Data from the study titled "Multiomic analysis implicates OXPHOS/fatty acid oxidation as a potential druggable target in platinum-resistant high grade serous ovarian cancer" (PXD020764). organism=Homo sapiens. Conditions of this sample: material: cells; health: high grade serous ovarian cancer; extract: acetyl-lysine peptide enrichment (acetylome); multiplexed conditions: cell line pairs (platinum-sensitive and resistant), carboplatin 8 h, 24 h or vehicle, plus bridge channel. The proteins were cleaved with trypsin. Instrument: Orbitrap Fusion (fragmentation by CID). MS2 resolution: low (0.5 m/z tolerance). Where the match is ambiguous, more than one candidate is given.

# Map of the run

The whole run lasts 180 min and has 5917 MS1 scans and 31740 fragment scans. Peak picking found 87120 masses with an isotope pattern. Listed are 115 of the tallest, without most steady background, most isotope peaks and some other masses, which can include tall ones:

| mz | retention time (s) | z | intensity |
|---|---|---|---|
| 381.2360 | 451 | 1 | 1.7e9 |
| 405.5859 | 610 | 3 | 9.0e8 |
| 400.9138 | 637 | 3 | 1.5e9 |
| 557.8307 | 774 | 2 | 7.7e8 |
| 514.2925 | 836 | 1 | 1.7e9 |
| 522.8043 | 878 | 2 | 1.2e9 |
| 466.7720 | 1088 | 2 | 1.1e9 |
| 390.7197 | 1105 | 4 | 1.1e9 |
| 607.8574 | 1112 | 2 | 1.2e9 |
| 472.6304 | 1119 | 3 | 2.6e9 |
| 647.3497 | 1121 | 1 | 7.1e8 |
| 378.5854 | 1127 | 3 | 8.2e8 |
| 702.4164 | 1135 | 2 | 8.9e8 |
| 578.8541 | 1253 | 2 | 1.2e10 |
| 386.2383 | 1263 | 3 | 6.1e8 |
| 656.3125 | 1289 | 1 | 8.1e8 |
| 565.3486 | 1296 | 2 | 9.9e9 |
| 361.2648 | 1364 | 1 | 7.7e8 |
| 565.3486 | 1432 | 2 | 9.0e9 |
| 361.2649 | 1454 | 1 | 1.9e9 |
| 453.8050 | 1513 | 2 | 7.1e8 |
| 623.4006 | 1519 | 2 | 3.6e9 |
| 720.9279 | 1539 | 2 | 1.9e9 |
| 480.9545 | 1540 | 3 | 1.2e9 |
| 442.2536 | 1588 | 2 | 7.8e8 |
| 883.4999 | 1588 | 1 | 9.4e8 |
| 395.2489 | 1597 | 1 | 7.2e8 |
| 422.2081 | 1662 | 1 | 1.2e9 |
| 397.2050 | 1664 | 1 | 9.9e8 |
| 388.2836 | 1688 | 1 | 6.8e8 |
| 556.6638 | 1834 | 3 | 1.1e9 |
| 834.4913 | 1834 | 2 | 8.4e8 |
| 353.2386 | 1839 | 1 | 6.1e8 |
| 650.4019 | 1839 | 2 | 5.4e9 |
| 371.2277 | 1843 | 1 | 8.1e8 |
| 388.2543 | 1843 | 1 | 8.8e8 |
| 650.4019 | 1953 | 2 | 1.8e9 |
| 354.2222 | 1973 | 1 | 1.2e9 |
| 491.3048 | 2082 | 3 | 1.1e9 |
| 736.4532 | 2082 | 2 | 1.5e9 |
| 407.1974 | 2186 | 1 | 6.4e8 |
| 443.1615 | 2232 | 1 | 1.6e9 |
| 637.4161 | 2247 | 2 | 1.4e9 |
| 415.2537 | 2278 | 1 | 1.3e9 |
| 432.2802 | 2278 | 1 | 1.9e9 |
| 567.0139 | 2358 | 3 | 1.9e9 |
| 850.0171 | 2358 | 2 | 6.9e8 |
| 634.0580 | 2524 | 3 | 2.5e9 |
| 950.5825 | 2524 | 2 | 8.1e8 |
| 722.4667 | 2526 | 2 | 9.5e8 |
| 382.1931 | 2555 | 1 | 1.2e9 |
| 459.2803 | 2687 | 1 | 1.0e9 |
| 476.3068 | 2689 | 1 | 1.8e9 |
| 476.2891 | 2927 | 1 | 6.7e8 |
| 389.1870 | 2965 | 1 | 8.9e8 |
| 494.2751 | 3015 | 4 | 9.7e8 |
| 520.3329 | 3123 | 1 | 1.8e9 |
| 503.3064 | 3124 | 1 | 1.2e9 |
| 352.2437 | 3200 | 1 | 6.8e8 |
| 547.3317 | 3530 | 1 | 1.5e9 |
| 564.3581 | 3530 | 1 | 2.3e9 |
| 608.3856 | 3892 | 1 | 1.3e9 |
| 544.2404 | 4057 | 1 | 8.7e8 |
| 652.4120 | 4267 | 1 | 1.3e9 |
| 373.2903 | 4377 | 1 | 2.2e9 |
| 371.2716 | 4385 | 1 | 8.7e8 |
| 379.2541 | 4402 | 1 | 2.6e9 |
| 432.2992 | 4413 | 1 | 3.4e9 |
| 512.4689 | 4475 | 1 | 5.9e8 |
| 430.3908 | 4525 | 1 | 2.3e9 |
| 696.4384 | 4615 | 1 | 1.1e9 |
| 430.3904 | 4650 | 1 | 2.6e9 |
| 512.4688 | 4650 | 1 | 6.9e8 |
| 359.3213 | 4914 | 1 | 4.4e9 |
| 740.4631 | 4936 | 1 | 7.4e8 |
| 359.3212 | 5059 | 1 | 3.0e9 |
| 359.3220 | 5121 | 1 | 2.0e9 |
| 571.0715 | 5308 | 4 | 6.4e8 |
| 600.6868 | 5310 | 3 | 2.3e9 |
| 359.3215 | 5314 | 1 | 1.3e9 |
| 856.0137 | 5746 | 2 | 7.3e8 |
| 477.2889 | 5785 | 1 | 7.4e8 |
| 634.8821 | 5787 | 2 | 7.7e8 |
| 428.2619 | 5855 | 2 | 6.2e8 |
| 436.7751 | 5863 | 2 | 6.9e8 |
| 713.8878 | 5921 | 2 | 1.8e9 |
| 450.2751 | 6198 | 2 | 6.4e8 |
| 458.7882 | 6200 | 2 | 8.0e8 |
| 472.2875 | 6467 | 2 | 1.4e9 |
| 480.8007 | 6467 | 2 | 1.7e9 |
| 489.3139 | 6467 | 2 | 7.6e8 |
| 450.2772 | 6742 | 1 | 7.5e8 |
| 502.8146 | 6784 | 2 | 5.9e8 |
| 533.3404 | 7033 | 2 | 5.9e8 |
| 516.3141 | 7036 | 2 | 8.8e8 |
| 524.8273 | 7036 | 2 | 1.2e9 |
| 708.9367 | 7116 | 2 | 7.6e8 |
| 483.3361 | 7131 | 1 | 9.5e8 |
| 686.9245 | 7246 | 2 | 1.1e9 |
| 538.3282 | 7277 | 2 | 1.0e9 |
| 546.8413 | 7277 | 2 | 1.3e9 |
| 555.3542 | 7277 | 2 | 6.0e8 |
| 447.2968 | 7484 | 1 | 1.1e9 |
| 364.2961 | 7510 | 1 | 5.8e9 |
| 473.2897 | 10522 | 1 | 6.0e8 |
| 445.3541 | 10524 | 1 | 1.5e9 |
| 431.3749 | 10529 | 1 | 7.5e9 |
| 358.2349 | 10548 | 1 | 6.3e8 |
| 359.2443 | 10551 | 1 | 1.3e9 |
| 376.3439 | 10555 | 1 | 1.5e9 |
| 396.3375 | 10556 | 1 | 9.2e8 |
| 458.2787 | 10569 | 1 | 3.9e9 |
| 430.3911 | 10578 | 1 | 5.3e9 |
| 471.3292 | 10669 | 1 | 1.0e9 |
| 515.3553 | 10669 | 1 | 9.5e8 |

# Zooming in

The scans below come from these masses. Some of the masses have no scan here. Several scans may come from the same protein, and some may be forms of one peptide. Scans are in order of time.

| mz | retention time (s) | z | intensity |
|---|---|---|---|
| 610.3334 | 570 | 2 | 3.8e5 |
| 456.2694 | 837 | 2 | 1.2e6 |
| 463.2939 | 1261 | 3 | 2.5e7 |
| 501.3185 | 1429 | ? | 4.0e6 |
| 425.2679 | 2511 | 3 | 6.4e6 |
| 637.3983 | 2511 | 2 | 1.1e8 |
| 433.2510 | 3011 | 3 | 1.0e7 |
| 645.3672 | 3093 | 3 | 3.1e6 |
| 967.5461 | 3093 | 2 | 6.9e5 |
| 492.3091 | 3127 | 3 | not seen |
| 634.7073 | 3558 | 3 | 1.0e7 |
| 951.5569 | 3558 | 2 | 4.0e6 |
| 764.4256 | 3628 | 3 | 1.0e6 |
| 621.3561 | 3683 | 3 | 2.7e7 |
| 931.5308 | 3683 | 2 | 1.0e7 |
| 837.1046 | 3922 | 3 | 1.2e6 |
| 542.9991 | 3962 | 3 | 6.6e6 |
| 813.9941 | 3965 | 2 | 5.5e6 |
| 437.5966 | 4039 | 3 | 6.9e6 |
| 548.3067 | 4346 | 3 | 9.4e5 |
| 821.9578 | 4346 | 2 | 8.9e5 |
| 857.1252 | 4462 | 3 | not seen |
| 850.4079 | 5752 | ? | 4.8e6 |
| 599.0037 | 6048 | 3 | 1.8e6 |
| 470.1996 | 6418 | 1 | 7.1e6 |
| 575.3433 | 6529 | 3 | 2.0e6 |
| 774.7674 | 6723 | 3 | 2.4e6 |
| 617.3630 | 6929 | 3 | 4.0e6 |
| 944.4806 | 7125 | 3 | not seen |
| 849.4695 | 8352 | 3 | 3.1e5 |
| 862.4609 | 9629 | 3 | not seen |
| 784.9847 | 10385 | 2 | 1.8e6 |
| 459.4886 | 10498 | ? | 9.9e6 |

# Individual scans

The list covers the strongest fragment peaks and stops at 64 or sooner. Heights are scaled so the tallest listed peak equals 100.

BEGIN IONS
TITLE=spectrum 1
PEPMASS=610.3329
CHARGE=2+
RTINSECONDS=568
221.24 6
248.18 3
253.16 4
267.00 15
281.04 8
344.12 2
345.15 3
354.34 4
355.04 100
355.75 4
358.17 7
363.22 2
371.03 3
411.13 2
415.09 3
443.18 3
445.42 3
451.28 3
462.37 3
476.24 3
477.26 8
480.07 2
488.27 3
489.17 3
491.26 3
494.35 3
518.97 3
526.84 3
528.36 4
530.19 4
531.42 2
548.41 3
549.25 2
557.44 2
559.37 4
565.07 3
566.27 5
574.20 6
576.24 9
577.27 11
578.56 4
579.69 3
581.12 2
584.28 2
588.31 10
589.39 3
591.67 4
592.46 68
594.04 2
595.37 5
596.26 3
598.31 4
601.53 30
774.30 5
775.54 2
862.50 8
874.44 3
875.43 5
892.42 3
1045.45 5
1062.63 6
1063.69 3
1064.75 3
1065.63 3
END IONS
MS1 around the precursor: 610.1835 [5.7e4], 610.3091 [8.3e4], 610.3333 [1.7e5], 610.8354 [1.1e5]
Match: [TMT6plex]-QSNSGATK[Acetyl]R (prob. 0.90)
From: Nuclear receptor coactivator 6 (NCOA6, Q14686)
Interpreted peaks: 345.15 -> y2 | 574.20 -> y5 | 358.17 -> b1 | 559.37 -> b3 | 774.30 -> b6 | 875.43 -> b7 | 1045.45 -> b8 | 601.53 -> parent-H2O²⁺

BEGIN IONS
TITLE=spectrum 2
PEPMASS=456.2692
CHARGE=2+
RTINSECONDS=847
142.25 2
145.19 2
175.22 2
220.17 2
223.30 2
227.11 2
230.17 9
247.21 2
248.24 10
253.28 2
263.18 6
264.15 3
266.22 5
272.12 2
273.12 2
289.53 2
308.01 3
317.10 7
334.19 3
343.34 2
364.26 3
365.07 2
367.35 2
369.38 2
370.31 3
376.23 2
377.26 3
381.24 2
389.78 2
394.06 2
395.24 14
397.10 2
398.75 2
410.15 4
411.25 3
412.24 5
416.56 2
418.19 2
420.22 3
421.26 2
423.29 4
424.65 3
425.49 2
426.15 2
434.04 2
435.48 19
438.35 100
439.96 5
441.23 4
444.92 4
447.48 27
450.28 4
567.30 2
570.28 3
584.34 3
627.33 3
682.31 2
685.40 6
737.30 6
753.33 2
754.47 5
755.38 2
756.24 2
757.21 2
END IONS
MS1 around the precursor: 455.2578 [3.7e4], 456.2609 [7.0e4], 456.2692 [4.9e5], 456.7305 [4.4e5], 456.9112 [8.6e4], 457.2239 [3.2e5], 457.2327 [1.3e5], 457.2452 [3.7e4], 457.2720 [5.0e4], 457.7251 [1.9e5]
Match: unidentified

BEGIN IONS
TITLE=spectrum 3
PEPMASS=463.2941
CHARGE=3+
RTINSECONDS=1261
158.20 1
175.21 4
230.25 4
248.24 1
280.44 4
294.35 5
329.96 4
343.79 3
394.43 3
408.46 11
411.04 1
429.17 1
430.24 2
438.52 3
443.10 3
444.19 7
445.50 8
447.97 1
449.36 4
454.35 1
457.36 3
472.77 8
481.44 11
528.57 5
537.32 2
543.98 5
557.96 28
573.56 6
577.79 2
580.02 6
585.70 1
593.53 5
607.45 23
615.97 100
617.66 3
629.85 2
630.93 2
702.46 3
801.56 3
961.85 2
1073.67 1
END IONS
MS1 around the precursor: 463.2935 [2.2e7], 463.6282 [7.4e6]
Match: [TMT6plex]-K[TMT6plex]VEEK[Acetyl]VR (prob. 0.99)
From: Trifunctional enzyme subunit alpha, mitochondrial (HADHA, P40939)
Interpreted peaks: 175.21 -> y1 | 573.56 -> y4 | 702.46 -> y5 | 801.56 -> y6 | 294.35 -> b1²⁺ | 408.46 -> b3²⁺ | 472.77 -> b4²⁺ | 557.96 -> b5²⁺ | 607.45 -> b6²⁺ | 457.36 -> parent-H2O³⁺

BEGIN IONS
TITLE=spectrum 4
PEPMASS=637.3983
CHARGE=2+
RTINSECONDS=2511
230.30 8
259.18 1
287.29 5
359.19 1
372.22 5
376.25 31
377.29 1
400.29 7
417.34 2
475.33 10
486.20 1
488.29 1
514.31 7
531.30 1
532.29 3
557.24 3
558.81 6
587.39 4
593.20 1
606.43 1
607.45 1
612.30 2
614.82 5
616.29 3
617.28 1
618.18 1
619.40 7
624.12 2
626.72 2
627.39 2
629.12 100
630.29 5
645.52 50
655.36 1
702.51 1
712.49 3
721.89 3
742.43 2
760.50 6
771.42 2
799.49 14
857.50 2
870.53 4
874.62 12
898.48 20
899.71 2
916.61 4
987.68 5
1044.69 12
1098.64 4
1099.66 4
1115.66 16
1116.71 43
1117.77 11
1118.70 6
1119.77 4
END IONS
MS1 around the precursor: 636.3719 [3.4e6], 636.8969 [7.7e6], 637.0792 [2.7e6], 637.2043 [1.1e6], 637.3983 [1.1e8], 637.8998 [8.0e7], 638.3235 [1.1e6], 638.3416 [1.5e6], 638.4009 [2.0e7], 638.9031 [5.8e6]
Match: [TMT6plex]-GLNDK[Acetyl]VK[TMT6plex] (prob. 0.99)
From: Trifunctional enzyme subunit alpha, mitochondrial (HADHA, P40939)
Interpreted peaks: 376.25 -> y1 | 475.33 -> y2 | 645.52 -> y3 | 760.50 -> y4 | 874.62 -> y5 | 987.68 -> y6 | 287.29 -> b1 | 400.29 -> b2 | 514.31 -> b3 | 799.49 -> b5 | 898.48 -> b6 | 612.30 -> b4-NH3 | 870.53 -> a6 | 377.29 -> y1+i

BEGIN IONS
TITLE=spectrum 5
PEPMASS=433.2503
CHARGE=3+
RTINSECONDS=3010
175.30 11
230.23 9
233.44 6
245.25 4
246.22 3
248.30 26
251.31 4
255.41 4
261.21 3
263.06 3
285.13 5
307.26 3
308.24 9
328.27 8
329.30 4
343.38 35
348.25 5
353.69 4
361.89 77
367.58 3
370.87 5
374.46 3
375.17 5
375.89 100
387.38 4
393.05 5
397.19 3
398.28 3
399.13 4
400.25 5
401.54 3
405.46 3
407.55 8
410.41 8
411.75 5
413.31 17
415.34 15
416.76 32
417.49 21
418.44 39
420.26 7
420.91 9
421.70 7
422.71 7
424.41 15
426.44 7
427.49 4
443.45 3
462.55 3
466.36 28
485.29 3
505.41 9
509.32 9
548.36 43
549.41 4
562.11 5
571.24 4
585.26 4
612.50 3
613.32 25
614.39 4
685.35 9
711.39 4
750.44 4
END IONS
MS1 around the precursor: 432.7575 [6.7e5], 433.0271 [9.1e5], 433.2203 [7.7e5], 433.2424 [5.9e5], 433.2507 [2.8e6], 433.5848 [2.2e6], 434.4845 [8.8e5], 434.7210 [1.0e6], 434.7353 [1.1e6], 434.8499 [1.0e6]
Match: [TMT6plex]-VHFHLPYR (prob. 0.90)
From: Zinc finger CCCH-type antiviral protein 1 (ZC3HAV1, Q7Z2W4) (or a close relative)
Interpreted peaks: 175.30 -> y1 | 548.36 -> y4 | 685.35 -> y5 | 343.38 -> y5²⁺ | 416.76 -> y6²⁺ | 485.29 -> y7²⁺ | 466.36 -> b2 | 613.32 -> b3 | 750.44 -> b4 | 375.89 -> b4²⁺ | 549.41 -> y4+i | 614.39 -> b3+i

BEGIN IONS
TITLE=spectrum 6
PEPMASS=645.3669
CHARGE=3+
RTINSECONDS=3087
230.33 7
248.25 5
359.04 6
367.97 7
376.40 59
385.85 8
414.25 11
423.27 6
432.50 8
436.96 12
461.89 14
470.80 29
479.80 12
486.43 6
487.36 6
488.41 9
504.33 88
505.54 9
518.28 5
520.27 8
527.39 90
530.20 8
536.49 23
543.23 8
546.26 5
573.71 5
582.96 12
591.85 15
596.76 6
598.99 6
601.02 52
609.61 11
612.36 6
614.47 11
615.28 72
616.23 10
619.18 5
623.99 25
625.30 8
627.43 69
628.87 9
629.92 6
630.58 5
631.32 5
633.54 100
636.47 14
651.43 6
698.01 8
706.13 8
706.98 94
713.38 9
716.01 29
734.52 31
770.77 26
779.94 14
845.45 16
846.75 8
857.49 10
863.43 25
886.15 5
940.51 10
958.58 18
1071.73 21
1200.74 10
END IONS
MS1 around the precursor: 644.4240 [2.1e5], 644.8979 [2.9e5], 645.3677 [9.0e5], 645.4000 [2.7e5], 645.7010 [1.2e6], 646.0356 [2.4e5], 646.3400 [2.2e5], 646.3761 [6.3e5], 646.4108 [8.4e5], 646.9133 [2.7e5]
Match: [TMT6plex]-IAEK[Acetyl]GSTIETEQK[TMT6plex] (prob. 0.99)
From: Protein enabled homolog (ENAH, Q8N8S7)
Interpreted peaks: 376.40 -> y1 | 504.33 -> y2 | 633.54 -> y3 | 734.52 -> y4 | 367.97 -> y4²⁺ | 863.43 -> y5 | 432.50 -> y5²⁺ | 582.96 -> y8²⁺ | 414.25 -> b2 | 543.23 -> b3 | 713.38 -> b4 | 385.85 -> b5²⁺ | 857.49 -> b6 | 958.58 -> b7 | 1071.73 -> b8 | 536.49 -> b8²⁺ | 1200.74 -> b9 | 601.02 -> b9²⁺ | 651.43 -> b10²⁺ | 716.01 -> b11²⁺ | 779.94 -> b12²⁺ | 486.43 -> y2-H2O | 487.36 -> y2-NH3 | 845.45 -> y5-H2O | 470.80 -> b7-H2O²⁺ | 527.39 -> b8-H2O²⁺ | 591.85 -> b9-H2O²⁺ | 706.98 -> b11-H2O²⁺ | 479.80 -> b7²⁺ or y6-H2O²⁺

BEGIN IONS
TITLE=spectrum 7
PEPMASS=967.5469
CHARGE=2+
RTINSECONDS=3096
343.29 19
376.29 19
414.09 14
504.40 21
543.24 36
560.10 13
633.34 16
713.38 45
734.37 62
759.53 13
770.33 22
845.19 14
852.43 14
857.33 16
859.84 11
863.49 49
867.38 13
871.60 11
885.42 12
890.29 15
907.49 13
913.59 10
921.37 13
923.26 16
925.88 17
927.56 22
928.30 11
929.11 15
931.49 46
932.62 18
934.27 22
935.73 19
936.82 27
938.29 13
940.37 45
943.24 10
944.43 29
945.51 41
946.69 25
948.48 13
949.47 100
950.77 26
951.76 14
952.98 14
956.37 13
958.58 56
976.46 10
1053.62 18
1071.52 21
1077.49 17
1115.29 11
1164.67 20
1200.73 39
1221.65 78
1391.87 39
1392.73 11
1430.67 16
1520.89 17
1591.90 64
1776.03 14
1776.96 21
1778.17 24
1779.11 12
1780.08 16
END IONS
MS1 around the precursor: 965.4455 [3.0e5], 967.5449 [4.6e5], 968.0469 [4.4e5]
The same neutral mass as scan 6, at another charge and at about the same time. The peaks in common include that scan's b4, b8, b9, y1, y2, y3, y4 and y5.
Match: [TMT6plex]-IAEK[Acetyl]GSTIETEQK[TMT6plex] (prob. 0.99)
From: Protein enabled homolog (ENAH, Q8N8S7)
Interpreted peaks: 376.29 -> y1 | 504.40 -> y2 | 633.34 -> y3 | 734.37 -> y4 | 863.49 -> y5 | 976.46 -> y6 | 1077.49 -> y7 | 1164.67 -> y8 | 1221.65 -> y9 | 1391.87 -> y10 | 1520.89 -> y11 | 1591.90 -> y12 | 343.29 -> b1 | 543.24 -> b3 | 713.38 -> b4 | 770.33 -> b5 | 1071.52 -> b8 | 1200.73 -> b9 | 1430.67 -> b11 | 1053.62 -> b8-H2O | 1392.73 -> y10+i

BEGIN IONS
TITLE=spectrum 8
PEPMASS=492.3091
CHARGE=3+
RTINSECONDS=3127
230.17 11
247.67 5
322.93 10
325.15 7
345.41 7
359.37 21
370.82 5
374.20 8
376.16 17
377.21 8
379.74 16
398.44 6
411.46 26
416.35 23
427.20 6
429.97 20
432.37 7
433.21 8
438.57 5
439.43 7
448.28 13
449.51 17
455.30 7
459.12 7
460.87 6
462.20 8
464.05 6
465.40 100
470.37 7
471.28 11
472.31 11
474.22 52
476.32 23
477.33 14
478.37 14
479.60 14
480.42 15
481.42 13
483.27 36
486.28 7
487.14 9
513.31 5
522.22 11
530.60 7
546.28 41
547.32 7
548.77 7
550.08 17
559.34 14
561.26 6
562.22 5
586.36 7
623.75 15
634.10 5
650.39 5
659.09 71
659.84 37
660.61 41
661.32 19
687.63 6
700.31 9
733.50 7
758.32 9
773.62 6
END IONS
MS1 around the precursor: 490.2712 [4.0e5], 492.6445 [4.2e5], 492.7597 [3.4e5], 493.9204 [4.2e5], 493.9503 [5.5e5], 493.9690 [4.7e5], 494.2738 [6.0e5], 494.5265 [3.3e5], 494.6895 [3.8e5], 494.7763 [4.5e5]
Match: [TMT6plex]-FAIRPDK[Acetyl]K[TMT6plex] (prob. 0.98)
From: NADH-cytochrome b5 reductase 3 (CYB5R3, P00387)
Interpreted peaks: 376.16 -> y1 | 546.28 -> y2 | 661.32 -> y3 | 758.32 -> y4 | 379.74 -> y4²⁺ | 448.28 -> b2 | 561.26 -> b3 | 359.37 -> b4²⁺ | 465.40 -> b6²⁺ | 550.08 -> y7²⁺ or b7²⁺ | 547.32 -> y2+i

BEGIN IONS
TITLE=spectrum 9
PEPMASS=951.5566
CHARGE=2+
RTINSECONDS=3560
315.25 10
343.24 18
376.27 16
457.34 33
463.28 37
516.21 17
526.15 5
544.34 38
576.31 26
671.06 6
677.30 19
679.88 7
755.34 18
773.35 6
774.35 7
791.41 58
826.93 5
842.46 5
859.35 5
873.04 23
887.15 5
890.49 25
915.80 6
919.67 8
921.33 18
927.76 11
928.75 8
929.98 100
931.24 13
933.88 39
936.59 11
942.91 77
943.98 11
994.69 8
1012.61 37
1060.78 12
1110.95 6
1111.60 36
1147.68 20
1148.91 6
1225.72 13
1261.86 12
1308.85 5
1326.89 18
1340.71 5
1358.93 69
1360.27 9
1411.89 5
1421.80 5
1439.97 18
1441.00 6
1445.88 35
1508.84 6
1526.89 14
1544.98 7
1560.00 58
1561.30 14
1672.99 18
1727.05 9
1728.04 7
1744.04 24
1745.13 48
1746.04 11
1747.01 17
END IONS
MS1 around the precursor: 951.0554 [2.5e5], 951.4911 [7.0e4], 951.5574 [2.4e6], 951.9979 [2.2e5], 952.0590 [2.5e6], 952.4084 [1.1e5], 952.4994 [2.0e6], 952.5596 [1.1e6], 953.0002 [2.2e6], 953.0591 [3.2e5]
Match: [TMT6plex]-INSPNSK[Acetyl]VNTLSK[TMT6plex] (prob. 0.99)
From: Trifunctional enzyme subunit alpha, mitochondrial (HADHA, P40939)
Interpreted peaks: 376.27 -> y1 | 463.28 -> y2 | 576.31 -> y3 | 677.30 -> y4 | 791.41 -> y5 | 890.49 -> y6 | 1060.78 -> y7 | 1147.68 -> y8 | 1261.86 -> y9 | 1358.93 -> y10 | 679.88 -> y10²⁺ | 1445.88 -> y11 | 1560.00 -> y12 | 343.24 -> b1 | 457.34 -> b2 | 544.34 -> b3 | 755.34 -> b5 | 842.46 -> b6 | 1012.61 -> b7 | 1111.60 -> b8 | 1225.72 -> b9 | 1326.89 -> b10 | 1439.97 -> b11 | 1526.89 -> b12 | 773.35 -> y5-H2O | 774.35 -> y5-NH3 | 1340.71 -> y10-H2O | 671.06 -> y10-H2O²⁺ | 526.15 -> b3-H2O | 994.69 -> b7-H2O | 1308.85 -> b10-H2O | 1421.80 -> b11-H2O | 1508.84 -> b12-H2O | 315.25 -> a1 | 516.21 -> a3 | 1411.89 -> a11 | 942.91 -> parent-H2O²⁺ | 1441.00 -> b11+i

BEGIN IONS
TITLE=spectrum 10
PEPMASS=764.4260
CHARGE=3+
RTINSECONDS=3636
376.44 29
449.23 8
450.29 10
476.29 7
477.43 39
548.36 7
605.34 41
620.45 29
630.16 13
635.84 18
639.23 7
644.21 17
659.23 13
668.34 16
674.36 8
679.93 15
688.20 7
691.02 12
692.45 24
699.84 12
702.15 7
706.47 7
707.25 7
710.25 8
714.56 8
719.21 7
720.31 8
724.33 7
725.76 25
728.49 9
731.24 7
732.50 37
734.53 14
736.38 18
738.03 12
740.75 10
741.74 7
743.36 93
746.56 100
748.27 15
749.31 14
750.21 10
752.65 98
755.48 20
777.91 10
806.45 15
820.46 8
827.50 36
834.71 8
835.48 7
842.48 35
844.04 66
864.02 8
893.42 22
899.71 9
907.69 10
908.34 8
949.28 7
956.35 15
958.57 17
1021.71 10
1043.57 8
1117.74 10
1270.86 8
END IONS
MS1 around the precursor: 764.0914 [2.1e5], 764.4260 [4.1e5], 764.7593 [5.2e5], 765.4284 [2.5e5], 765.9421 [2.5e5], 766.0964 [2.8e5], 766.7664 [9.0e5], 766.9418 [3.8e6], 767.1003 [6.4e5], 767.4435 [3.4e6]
Match: [TMT6plex]-LDSVVVNSGK[Acetyl]QSNSGATK[TMT6plex] (prob. 0.99)
From: Nuclear receptor coactivator 6 (NCOA6, Q14686)
Interpreted peaks: 376.44 -> y1 | 477.43 -> y2 | 548.36 -> y3 | 605.34 -> y4 | 692.45 -> y5 | 806.45 -> y6 | 893.42 -> y7 | 1021.71 -> y8 | 668.34 -> y11²⁺ | 725.76 -> y12²⁺ | 644.21 -> b4 | 842.48 -> b6 | 956.35 -> b7 | 1043.57 -> b8 | 1270.86 -> b10 | 635.84 -> b10²⁺ | 699.84 -> b11²⁺ | 844.04 -> b14²⁺ | 958.57 -> b17²⁺ | 674.36 -> y5-H2O | 691.02 -> b11-H2O²⁺ | 734.53 -> b12-H2O²⁺ | 743.36 -> b5 or b12²⁺ | 908.34 -> b16²⁺ or y16-H2O²⁺

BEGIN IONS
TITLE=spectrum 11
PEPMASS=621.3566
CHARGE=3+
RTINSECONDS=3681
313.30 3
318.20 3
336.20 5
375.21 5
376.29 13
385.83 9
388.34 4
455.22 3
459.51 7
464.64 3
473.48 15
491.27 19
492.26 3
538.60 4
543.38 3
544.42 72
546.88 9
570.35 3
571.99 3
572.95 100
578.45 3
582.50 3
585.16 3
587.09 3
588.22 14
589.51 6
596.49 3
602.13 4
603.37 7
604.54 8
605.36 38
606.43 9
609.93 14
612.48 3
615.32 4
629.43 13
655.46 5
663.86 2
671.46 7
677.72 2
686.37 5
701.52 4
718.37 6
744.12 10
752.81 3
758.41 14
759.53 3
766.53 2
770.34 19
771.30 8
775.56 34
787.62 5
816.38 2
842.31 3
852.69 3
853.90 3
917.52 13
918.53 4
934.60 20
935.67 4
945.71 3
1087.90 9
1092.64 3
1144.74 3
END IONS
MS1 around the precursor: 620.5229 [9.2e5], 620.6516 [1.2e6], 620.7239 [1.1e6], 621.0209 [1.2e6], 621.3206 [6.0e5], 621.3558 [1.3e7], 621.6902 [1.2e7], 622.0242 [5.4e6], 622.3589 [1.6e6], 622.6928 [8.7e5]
Match: [TMT6plex]-GQQQVFK[Acetyl]GLNDK[TMT6plex] (prob. 0.99)
From: Trifunctional enzyme subunit alpha, mitochondrial (HADHA, P40939)
Interpreted peaks: 376.29 -> y1 | 491.27 -> y2 | 605.36 -> y3 | 718.37 -> y4 | 775.56 -> y5 | 945.71 -> y6 | 473.48 -> y6²⁺ | 1092.64 -> y7 | 546.88 -> y7²⁺ | 596.49 -> y8²⁺ | 543.38 -> b3 | 671.46 -> b4 | 770.34 -> b5 | 385.83 -> b5²⁺ | 917.52 -> b6 | 544.42 -> b7²⁺ | 1144.74 -> b8 | 572.95 -> b8²⁺ | 629.43 -> b9²⁺ | 686.37 -> b10²⁺ | 744.12 -> b11²⁺ | 758.41 -> y5-NH3 | 588.22 -> y3-NH3 or y8-NH3²⁺ | 492.26 -> y2+i | 606.43 -> y3+i | 759.53 -> y5-NH3+i | 771.30 -> b5+i | 918.53 -> b6+i

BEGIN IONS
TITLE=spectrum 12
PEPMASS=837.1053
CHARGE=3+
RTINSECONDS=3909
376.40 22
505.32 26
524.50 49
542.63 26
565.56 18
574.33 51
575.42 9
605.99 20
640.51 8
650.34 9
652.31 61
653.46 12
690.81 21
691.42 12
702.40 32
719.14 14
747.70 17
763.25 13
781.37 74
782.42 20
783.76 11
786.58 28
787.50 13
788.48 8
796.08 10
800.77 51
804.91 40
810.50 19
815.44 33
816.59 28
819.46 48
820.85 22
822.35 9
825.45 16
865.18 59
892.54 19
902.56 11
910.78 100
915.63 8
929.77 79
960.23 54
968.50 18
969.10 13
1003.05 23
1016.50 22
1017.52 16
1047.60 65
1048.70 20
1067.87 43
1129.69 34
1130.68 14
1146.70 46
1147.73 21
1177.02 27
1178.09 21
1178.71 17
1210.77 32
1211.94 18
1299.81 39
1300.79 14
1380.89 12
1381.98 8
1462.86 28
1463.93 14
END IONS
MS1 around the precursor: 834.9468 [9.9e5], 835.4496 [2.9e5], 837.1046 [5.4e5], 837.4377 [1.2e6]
Match: [TMT6plex]-TQDQISNIK[Acetyl]YHEEFEK[TMT6plex] (prob. 0.99)
From: LIM and SH3 domain protein 1 (LASP1, Q14847)
Interpreted peaks: 376.40 -> y1 | 505.32 -> y2 | 652.31 -> y3 | 781.37 -> y4 | 1047.60 -> y6 | 524.50 -> y6²⁺ | 1210.77 -> y7 | 605.99 -> y7²⁺ | 1380.89 -> y8 | 690.81 -> y8²⁺ | 747.70 -> y9²⁺ | 804.91 -> y10²⁺ | 968.50 -> y13²⁺ | 574.33 -> b3 | 702.40 -> b4 | 815.44 -> b5 | 902.56 -> b6 | 1016.50 -> b7 | 1129.69 -> b8 | 565.56 -> b8²⁺ | 1299.81 -> b9 | 650.34 -> b9²⁺ | 1462.86 -> b10 | 800.77 -> b11²⁺ | 865.18 -> b12²⁺ | 929.77 -> b13²⁺ | 1003.05 -> b14²⁺ | 1067.87 -> b15²⁺ | 892.54 -> y5-H2O | 575.42 -> b3+i | 653.46 -> y3+i | 782.42 -> y4+i | 1017.52 -> b7+i | 1048.70 -> y6+i | 1130.68 -> b8+i | 1211.94 -> y7+i | 1300.79 -> b9+i | 1381.98 -> y8+i | 1463.93 -> b10+i

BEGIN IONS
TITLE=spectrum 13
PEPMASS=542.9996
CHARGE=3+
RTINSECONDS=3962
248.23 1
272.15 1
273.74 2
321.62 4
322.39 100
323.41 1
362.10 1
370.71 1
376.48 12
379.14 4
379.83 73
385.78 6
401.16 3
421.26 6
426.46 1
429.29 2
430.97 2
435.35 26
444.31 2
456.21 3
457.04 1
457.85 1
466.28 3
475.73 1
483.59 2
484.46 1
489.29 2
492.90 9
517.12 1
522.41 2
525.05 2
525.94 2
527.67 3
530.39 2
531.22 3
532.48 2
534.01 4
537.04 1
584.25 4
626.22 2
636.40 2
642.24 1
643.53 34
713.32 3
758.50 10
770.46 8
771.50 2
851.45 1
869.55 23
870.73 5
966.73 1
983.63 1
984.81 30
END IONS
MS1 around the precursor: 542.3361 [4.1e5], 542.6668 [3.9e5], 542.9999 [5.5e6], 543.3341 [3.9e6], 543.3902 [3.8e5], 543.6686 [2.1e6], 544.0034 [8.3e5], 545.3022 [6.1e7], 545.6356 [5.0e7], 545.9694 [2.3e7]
Match: [TMT6plex]-ILQEGVDPK[Acetyl]K[TMT6plex] (prob. 0.99)
From: Trifunctional enzyme subunit alpha, mitochondrial (HADHA, P40939)
Interpreted peaks: 376.48 -> y1 | 643.53 -> y3 | 322.39 -> y3²⁺ | 758.50 -> y4 | 379.83 -> y4²⁺ | 456.21 -> b2 | 584.25 -> b3 | 713.32 -> b4 | 770.46 -> b5 | 869.55 -> b6 | 435.35 -> b6²⁺ | 984.81 -> b7 | 492.90 -> b7²⁺ | 532.48 -> b8-H2O²⁺ | 457.04 -> b2+i | 771.50 -> b5+i | 870.73 -> b6+i

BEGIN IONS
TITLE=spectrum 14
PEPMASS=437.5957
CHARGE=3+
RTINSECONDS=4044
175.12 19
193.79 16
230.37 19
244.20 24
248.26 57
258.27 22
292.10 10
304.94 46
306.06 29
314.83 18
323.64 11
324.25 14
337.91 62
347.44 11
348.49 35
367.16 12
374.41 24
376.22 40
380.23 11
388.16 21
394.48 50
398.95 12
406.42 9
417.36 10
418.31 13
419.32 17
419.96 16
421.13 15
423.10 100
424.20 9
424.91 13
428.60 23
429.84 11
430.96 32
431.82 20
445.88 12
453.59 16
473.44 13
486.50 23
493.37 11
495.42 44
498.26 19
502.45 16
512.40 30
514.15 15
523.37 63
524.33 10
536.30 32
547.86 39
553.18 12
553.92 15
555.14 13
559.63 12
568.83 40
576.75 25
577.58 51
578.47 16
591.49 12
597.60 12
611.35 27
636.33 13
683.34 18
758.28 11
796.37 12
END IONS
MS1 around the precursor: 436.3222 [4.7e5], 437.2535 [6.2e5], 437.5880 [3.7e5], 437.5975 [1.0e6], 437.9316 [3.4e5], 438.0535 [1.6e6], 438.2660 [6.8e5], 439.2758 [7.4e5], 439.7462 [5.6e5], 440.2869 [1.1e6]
Match: [TMT6plex]-REIFITFR (prob. 0.98)
From: DnaJ homolog subfamily A member 3, mitochondrial (DNAJA3, Q96EY1)
Interpreted peaks: 175.12 -> y1 | 423.10 -> y3 | 536.30 -> y4 | 683.34 -> y5 | 796.37 -> y6 | 398.95 -> y6²⁺ | 193.79 -> b1²⁺ | 258.27 -> b2²⁺ | 314.83 -> b3²⁺ | 388.16 -> b4²⁺ | 495.42 -> b6²⁺ | 568.83 -> b7²⁺ | 498.26 -> b2-NH3 | 611.35 -> b3-NH3 | 424.20 -> y3+i

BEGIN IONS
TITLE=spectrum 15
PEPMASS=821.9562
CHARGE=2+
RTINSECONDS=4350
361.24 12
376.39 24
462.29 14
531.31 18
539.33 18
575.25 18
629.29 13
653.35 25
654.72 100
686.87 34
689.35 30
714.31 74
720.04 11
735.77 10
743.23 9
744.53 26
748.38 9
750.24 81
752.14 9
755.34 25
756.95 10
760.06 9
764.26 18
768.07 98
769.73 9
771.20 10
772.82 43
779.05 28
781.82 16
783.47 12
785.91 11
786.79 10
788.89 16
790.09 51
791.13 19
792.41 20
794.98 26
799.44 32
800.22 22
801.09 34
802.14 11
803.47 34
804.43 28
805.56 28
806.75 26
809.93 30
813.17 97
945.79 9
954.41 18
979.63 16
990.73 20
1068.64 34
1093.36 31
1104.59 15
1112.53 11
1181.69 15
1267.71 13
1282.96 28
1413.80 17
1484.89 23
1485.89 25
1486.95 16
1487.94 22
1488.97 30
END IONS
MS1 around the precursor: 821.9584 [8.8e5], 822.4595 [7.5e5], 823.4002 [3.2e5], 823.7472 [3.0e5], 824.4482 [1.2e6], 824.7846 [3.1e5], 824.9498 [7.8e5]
Match: [TMT6plex]-MTLNMK[Acetyl]NYK[TMT6plex] (prob. 0.99)
From: LIM and SH3 domain protein 1 (LASP1, Q14847)
Interpreted peaks: 376.39 -> y1 | 539.33 -> y2 | 653.35 -> y3 | 954.41 -> y5 | 1068.64 -> y6 | 1181.69 -> y7 | 1282.96 -> y8 | 361.24 -> b1 | 462.29 -> b2 | 575.25 -> b3 | 689.35 -> b4 | 990.73 -> b6 | 1104.59 -> b7 | 1267.71 -> b8 | 813.17 -> parent-H2O²⁺

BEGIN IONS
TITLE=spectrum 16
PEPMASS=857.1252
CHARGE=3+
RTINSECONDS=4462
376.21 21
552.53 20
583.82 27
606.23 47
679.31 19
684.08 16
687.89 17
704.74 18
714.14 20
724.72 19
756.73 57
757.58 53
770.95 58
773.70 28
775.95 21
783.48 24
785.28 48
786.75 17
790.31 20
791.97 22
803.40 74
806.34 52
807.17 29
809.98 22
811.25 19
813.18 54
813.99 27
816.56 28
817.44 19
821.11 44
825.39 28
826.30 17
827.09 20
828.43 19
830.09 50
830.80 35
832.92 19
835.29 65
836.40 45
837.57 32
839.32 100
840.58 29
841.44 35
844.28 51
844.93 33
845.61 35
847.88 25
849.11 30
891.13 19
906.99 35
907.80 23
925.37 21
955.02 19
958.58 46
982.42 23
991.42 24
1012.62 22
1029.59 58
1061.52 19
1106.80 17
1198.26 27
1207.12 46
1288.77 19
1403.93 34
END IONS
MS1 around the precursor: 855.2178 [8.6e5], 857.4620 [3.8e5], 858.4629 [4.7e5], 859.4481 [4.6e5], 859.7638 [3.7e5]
Match: [TMT6plex]-QFTPC[Carbamidomethyl]QLLADHANSPNK[Acetyl]K[TMT6plex] (prob. 0.99)
From: Trifunctional enzyme subunit alpha, mitochondrial (HADHA, P40939)
Interpreted peaks: 376.21 -> y1 | 844.28 -> y5 | 958.58 -> y6 | 1029.59 -> y7 | 583.82 -> y8²⁺ | 790.31 -> y12²⁺ | 982.42 -> y15²⁺ | 1106.80 -> y17²⁺ | 606.23 -> b3 | 991.42 -> b6 | 1288.77 -> b9 | 1403.93 -> b10 | 770.95 -> b11²⁺ | 806.34 -> b12²⁺ | 906.99 -> b14²⁺ | 1012.62 -> b16²⁺ or y7-NH3

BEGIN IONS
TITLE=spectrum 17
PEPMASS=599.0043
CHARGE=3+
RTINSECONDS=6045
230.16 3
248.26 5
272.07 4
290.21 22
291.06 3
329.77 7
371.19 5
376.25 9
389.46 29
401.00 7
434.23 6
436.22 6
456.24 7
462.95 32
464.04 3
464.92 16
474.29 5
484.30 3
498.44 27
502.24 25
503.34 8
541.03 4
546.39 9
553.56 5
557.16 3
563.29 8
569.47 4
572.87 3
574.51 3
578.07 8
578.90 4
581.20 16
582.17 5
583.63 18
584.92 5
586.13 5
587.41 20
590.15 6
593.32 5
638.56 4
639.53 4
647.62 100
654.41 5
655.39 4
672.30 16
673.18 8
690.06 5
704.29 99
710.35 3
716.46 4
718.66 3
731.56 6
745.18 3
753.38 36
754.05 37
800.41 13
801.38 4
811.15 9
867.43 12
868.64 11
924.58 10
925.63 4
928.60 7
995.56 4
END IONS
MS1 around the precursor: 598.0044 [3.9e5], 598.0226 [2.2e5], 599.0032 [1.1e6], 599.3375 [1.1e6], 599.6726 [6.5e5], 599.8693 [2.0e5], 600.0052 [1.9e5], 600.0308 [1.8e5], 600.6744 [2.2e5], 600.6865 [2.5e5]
Match: [TMT6plex]-FVDLYGAQK[Acetyl]IVDR (prob. 0.99)
From: Trifunctional enzyme subunit alpha, mitochondrial (HADHA, P40939)
Interpreted peaks: 290.21 -> y2 | 502.24 -> y4 | 672.30 -> y5 | 800.41 -> y6 | 436.22 -> y7²⁺ | 928.60 -> y8 | 464.92 -> y8²⁺ | 546.39 -> y9²⁺ | 867.43 -> b5 | 924.58 -> b6 | 462.95 -> b6²⁺ | 995.56 -> b7 | 498.44 -> b7²⁺ | 647.62 -> b9²⁺ | 753.38 -> b11²⁺ | 811.15 -> b12²⁺ | 272.07 -> y2-H2O | 371.19 -> y3-H2O | 484.30 -> y4-H2O | 654.41 -> y5-H2O | 563.29 -> a3 | 704.29 -> b4 or b10²⁺ | 503.34 -> y4+i | 673.18 -> y5+i | 801.38 -> y6+i | 925.63 -> b6+i

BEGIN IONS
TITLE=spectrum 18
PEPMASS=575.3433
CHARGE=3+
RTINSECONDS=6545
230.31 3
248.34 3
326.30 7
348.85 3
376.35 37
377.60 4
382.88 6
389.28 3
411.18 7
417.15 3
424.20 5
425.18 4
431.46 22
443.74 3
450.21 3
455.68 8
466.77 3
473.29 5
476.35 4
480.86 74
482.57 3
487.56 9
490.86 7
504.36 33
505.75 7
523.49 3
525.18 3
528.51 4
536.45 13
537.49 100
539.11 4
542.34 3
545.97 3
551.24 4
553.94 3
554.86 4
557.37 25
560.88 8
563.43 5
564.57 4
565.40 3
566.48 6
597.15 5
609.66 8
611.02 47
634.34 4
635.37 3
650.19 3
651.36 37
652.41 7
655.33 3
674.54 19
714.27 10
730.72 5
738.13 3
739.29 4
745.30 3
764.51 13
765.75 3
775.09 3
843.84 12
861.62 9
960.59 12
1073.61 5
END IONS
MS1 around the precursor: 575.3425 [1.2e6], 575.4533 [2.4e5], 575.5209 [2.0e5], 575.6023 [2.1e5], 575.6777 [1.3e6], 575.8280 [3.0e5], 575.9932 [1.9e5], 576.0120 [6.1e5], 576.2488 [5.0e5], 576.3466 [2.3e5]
Match: [TMT6plex]-SNPSVFVIFQK[TMT6plex] (prob. 0.99)
From: Zinc finger CCCH-type antiviral protein 1 (ZC3HAV1, Q7Z2W4)
Interpreted peaks: 376.35 -> y1 | 504.36 -> y2 | 651.36 -> y3 | 764.51 -> y4 | 714.27 -> b5 | 861.62 -> b6 | 960.59 -> b7 | 480.86 -> b7²⁺ | 1073.61 -> b8 | 537.49 -> b8²⁺ | 611.02 -> b9²⁺ | 431.46 -> b6²⁺ or b2 | 652.41 -> y3+i

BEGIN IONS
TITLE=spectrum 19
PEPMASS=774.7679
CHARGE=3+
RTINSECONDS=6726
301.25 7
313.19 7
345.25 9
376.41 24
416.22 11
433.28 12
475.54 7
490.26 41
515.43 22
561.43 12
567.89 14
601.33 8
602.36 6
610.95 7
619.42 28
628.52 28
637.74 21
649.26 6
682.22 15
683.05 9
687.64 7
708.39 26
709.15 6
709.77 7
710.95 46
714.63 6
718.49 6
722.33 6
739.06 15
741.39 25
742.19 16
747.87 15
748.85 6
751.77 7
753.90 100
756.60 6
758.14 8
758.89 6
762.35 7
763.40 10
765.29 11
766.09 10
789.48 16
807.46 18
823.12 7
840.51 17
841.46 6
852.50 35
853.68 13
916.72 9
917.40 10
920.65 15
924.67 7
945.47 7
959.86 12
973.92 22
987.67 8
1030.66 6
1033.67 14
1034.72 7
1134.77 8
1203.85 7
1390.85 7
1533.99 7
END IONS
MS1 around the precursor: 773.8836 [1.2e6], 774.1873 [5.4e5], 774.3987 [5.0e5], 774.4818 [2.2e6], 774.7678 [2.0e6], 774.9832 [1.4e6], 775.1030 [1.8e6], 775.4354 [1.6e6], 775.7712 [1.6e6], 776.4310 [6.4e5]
Match: [TMT6plex]-APGPWDPLASAAGLK[Acetyl]EGGK[TMT6plex] (prob. 0.99)
From: DnaJ homolog subfamily B member 6 (DNAJB6, O75190)
Interpreted peaks: 376.41 -> y1 | 433.28 -> y2 | 490.26 -> y3 | 619.42 -> y4 | 789.48 -> y5 | 1030.66 -> y8 | 301.25 -> b1 | 1134.77 -> b9 | 567.89 -> b9²⁺ | 682.22 -> b12²⁺ | 710.95 -> b13²⁺ | 1533.99 -> b14 | 852.50 -> b15²⁺ | 917.40 -> b16²⁺ | 945.47 -> b17²⁺ | 973.92 -> b18²⁺ | 416.22 -> y2-NH3 | 601.33 -> y4-H2O

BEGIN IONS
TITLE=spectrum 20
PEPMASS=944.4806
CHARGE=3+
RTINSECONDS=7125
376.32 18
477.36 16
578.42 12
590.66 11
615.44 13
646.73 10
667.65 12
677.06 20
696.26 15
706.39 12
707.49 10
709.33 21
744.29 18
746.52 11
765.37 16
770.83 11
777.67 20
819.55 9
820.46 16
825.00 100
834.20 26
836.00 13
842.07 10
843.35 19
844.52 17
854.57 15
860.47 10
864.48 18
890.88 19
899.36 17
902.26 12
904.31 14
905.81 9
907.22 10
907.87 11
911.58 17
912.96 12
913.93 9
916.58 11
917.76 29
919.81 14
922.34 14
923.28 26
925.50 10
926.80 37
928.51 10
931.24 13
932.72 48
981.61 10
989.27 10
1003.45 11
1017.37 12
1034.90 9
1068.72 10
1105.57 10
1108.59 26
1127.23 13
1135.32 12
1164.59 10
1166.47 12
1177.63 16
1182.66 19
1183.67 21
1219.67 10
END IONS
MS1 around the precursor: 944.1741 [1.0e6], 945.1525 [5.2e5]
Match: [TMT6plex]-GPDEEGVHEIN[Deamidated]FLFYYESVK[TMT6plex] (prob. 0.55); else [TMT6plex]-GPDEEGVHEINFLFYYESVK[TMT6plex] as its M+1 isotope (prob. 0.30)
A deamidated peptide is hard to tell from a heavier isotope of the unmodified one.
From: Trafficking protein particle complex subunit 8 (TRAPPC8, Q9Y2L5)
Interpreted peaks, taking the likeliest candidate: 376.32 -> y1 | 854.57 -> y5 | 1017.37 -> y6 | 1164.59 -> y7 | 646.73 -> b10²⁺ | 907.87 -> b14²⁺

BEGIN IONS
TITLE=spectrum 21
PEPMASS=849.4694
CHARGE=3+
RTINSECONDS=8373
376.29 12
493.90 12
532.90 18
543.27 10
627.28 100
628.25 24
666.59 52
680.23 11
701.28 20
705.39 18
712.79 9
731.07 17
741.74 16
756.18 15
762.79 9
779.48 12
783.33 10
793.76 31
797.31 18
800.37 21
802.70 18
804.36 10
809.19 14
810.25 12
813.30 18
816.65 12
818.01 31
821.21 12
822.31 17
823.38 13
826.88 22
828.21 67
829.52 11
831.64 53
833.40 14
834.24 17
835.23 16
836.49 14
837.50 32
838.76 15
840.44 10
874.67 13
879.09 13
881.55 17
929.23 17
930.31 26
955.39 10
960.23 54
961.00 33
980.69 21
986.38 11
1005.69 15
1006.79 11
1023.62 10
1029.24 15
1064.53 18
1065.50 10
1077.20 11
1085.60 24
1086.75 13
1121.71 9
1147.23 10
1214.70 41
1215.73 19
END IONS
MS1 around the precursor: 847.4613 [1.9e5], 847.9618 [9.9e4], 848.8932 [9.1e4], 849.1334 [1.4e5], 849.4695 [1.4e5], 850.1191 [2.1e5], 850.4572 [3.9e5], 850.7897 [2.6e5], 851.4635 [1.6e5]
Match: [TMT6plex]-MGLVDQLVEPLGPGLK[Acetyl]PPEER as its M+1 isotope (prob. 0.90)
From: Trifunctional enzyme subunit alpha, mitochondrial (HADHA, P40939)
Interpreted peaks: 627.28 -> y5 | 797.31 -> y6 | 1064.53 -> y9 | 532.90 -> y9²⁺ | 666.59 -> y12²⁺ | 731.07 -> y13²⁺ | 1085.60 -> b8 | 1214.70 -> b9 | 712.79 -> b11²⁺ | 960.23 -> b16²⁺ | 1121.71 -> b19²⁺ or y10 | 628.25 -> y5+i | 1065.50 -> y9+i | 1086.75 -> b8+i | 1215.73 -> b9+i

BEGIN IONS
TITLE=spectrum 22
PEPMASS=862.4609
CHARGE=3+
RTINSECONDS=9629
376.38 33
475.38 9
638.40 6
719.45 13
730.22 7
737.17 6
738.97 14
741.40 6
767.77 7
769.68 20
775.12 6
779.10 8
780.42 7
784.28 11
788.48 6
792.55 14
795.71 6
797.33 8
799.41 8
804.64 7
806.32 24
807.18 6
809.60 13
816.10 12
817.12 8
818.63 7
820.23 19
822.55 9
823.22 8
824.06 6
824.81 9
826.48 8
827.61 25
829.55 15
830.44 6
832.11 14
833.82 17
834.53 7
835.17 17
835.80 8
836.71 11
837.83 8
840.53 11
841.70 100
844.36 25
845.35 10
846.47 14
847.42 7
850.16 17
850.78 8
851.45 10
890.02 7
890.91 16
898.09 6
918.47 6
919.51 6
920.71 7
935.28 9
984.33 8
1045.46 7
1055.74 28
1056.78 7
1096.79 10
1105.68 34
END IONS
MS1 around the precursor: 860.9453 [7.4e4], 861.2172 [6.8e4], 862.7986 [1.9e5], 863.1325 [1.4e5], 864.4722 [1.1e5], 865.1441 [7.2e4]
Match: [TMT6plex]-EK[Acetyl]FSQLAEAYEVLSDEVK[TMT6plex] (prob. 0.90)
From: DnaJ homolog subfamily A member 3, mitochondrial (DNAJA3, Q96EY1)
Interpreted peaks: 376.38 -> y1 | 475.38 -> y2 | 719.45 -> y4 | 806.32 -> y5 | 919.51 -> y6 | 638.40 -> b9²⁺ | 784.28 -> b11²⁺ | 833.82 -> b12²⁺ | 890.91 -> b13²⁺ | 1105.68 -> b17²⁺ | 788.48 -> y5-H2O | 1096.79 -> b17-H2O²⁺ | 807.18 -> y5+i

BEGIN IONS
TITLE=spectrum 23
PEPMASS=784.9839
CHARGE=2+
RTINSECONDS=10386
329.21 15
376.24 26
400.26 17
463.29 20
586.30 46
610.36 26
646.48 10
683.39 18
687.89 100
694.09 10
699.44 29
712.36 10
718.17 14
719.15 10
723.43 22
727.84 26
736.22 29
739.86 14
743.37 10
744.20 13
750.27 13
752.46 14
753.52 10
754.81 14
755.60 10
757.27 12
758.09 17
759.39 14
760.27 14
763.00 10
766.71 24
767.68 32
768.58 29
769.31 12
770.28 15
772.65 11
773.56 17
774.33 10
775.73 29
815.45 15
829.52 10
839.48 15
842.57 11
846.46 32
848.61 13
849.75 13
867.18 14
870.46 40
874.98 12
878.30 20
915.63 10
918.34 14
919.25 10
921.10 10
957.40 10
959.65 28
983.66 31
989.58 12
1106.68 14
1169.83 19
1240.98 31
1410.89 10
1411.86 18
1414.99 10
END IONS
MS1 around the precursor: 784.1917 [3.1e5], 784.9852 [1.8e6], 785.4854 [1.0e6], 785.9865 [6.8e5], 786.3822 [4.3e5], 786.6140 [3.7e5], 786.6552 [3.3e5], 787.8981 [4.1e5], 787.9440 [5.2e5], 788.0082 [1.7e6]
Match: [TMT6plex]-VAWLFLFSK[TMT6plex] (prob. 0.99)
From: Very long chain fatty acid elongase 1 (ELOVL1, Q9BW60)
Interpreted peaks: 376.24 -> y1 | 463.29 -> y2 | 610.36 -> y3 | 723.43 -> y4 | 870.46 -> y5 | 983.66 -> y6 | 329.21 -> b1 | 400.26 -> b2 | 586.30 -> b3 | 699.44 -> b4 | 846.46 -> b5 | 959.65 -> b6 | 1106.68 -> b7

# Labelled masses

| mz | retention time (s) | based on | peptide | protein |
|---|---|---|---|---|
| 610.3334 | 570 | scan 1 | [TMT6plex]-QSNSGATK[Acetyl]R | NCOA6 |
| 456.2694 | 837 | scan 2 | unknown | - |
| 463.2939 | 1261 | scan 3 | [TMT6plex]-K[TMT6plex]VEEK[Acetyl]VR | HADHA |
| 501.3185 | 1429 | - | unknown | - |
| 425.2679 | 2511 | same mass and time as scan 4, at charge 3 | [TMT6plex]-GLNDK[Acetyl]VK[TMT6plex] | HADHA |
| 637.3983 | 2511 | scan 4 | [TMT6plex]-GLNDK[Acetyl]VK[TMT6plex] | HADHA |
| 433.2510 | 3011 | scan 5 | [TMT6plex]-VHFHLPYR | ZC3HAV1 (or a close relative) |
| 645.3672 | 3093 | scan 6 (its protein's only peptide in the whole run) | [TMT6plex]-IAEK[Acetyl]GSTIETEQK[TMT6plex] | ENAH (rests on one peptide) |
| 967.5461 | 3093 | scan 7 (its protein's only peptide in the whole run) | [TMT6plex]-IAEK[Acetyl]GSTIETEQK[TMT6plex] | ENAH (rests on one peptide) |
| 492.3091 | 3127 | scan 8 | [TMT6plex]-FAIRPDK[Acetyl]K[TMT6plex] | CYB5R3 |
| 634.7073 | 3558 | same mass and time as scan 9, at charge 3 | [TMT6plex]-INSPNSK[Acetyl]VNTLSK[TMT6plex] | HADHA |
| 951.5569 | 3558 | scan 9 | [TMT6plex]-INSPNSK[Acetyl]VNTLSK[TMT6plex] | HADHA |
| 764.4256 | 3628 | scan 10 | [TMT6plex]-LDSVVVNSGK[Acetyl]QSNSGATK[TMT6plex] | NCOA6 |
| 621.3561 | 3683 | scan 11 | [TMT6plex]-GQQQVFK[Acetyl]GLNDK[TMT6plex] | HADHA |
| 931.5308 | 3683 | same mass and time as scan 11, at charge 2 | [TMT6plex]-GQQQVFK[Acetyl]GLNDK[TMT6plex] | HADHA |
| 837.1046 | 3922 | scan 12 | [TMT6plex]-TQDQISNIK[Acetyl]YHEEFEK[TMT6plex] | LASP1 |
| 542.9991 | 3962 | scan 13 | [TMT6plex]-ILQEGVDPK[Acetyl]K[TMT6plex] | HADHA |
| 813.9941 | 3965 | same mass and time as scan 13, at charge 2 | [TMT6plex]-ILQEGVDPK[Acetyl]K[TMT6plex] | HADHA |
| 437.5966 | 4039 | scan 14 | [TMT6plex]-REIFITFR | DNAJA3 |
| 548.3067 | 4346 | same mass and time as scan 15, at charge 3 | [TMT6plex]-MTLNMK[Acetyl]NYK[TMT6plex] | LASP1 |
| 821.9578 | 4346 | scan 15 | [TMT6plex]-MTLNMK[Acetyl]NYK[TMT6plex] | LASP1 |
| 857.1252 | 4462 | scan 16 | [TMT6plex]-QFTPC[Carbamidomethyl]QLLADHANSPNK[Acetyl]K[TMT6plex] | HADHA |
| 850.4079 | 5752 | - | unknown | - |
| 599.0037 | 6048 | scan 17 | [TMT6plex]-FVDLYGAQK[Acetyl]IVDR | HADHA |
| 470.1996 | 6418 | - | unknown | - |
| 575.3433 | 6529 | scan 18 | [TMT6plex]-SNPSVFVIFQK[TMT6plex] | ZC3HAV1 |
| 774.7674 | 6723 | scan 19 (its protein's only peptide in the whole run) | [TMT6plex]-APGPWDPLASAAGLK[Acetyl]EGGK[TMT6plex] | DNAJB6 (rests on one peptide) |
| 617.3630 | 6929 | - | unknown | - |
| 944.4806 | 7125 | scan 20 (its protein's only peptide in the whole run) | [TMT6plex]-GPDEEGVHEIN[Deamidated]FLFYYESVK[TMT6plex] (uncertain) | TRAPPC8 (rests on one peptide) |
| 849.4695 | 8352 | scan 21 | [TMT6plex]-MGLVDQLVEPLGPGLK[Acetyl]PPEER as its M+1 isotope | HADHA |
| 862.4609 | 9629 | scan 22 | [TMT6plex]-EK[Acetyl]FSQLAEAYEVLSDEVK[TMT6plex] | DNAJA3 |
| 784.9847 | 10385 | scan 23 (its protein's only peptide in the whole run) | [TMT6plex]-VAWLFLFSK[TMT6plex] | ELOVL1 (rests on one peptide) |
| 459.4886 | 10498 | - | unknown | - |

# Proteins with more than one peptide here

- Scans 1 and 10: 2 peptides of Nuclear receptor coactivator 6 (NCOA6, Q14686). These scans cover residues 1305-1323 of its 2063 residues.
- Scans 3, 4, 9, 11, 13, 16, 17 and 21: 8 peptides of Trifunctional enzyme subunit alpha, mitochondrial (HADHA, P40939). These scans cover residues 54-66, 215-235, 285-291, 400-413, 561-570, 720-732 and 743-760 of its 763 residues.
- Scans 5 and 18: 2 peptides of Zinc finger CCCH-type antiviral protein 1 (ZC3HAV1, Q7Z2W4). These scans cover residues 530-537 and 872-882 of its 902 residues. 1 of the peptides could also come from a close relative.
- Scans 12 and 15: 2 peptides of LIM and SH3 domain protein 1 (LASP1, Q14847). These scans cover residues 37-45 and 113-128 of its 261 residues.
- Scans 14 and 22: 2 peptides of DnaJ homolog subfamily A member 3, mitochondrial (DNAJA3, Q96EY1). These scans cover residues 133-150 and 325-332 of its 480 residues.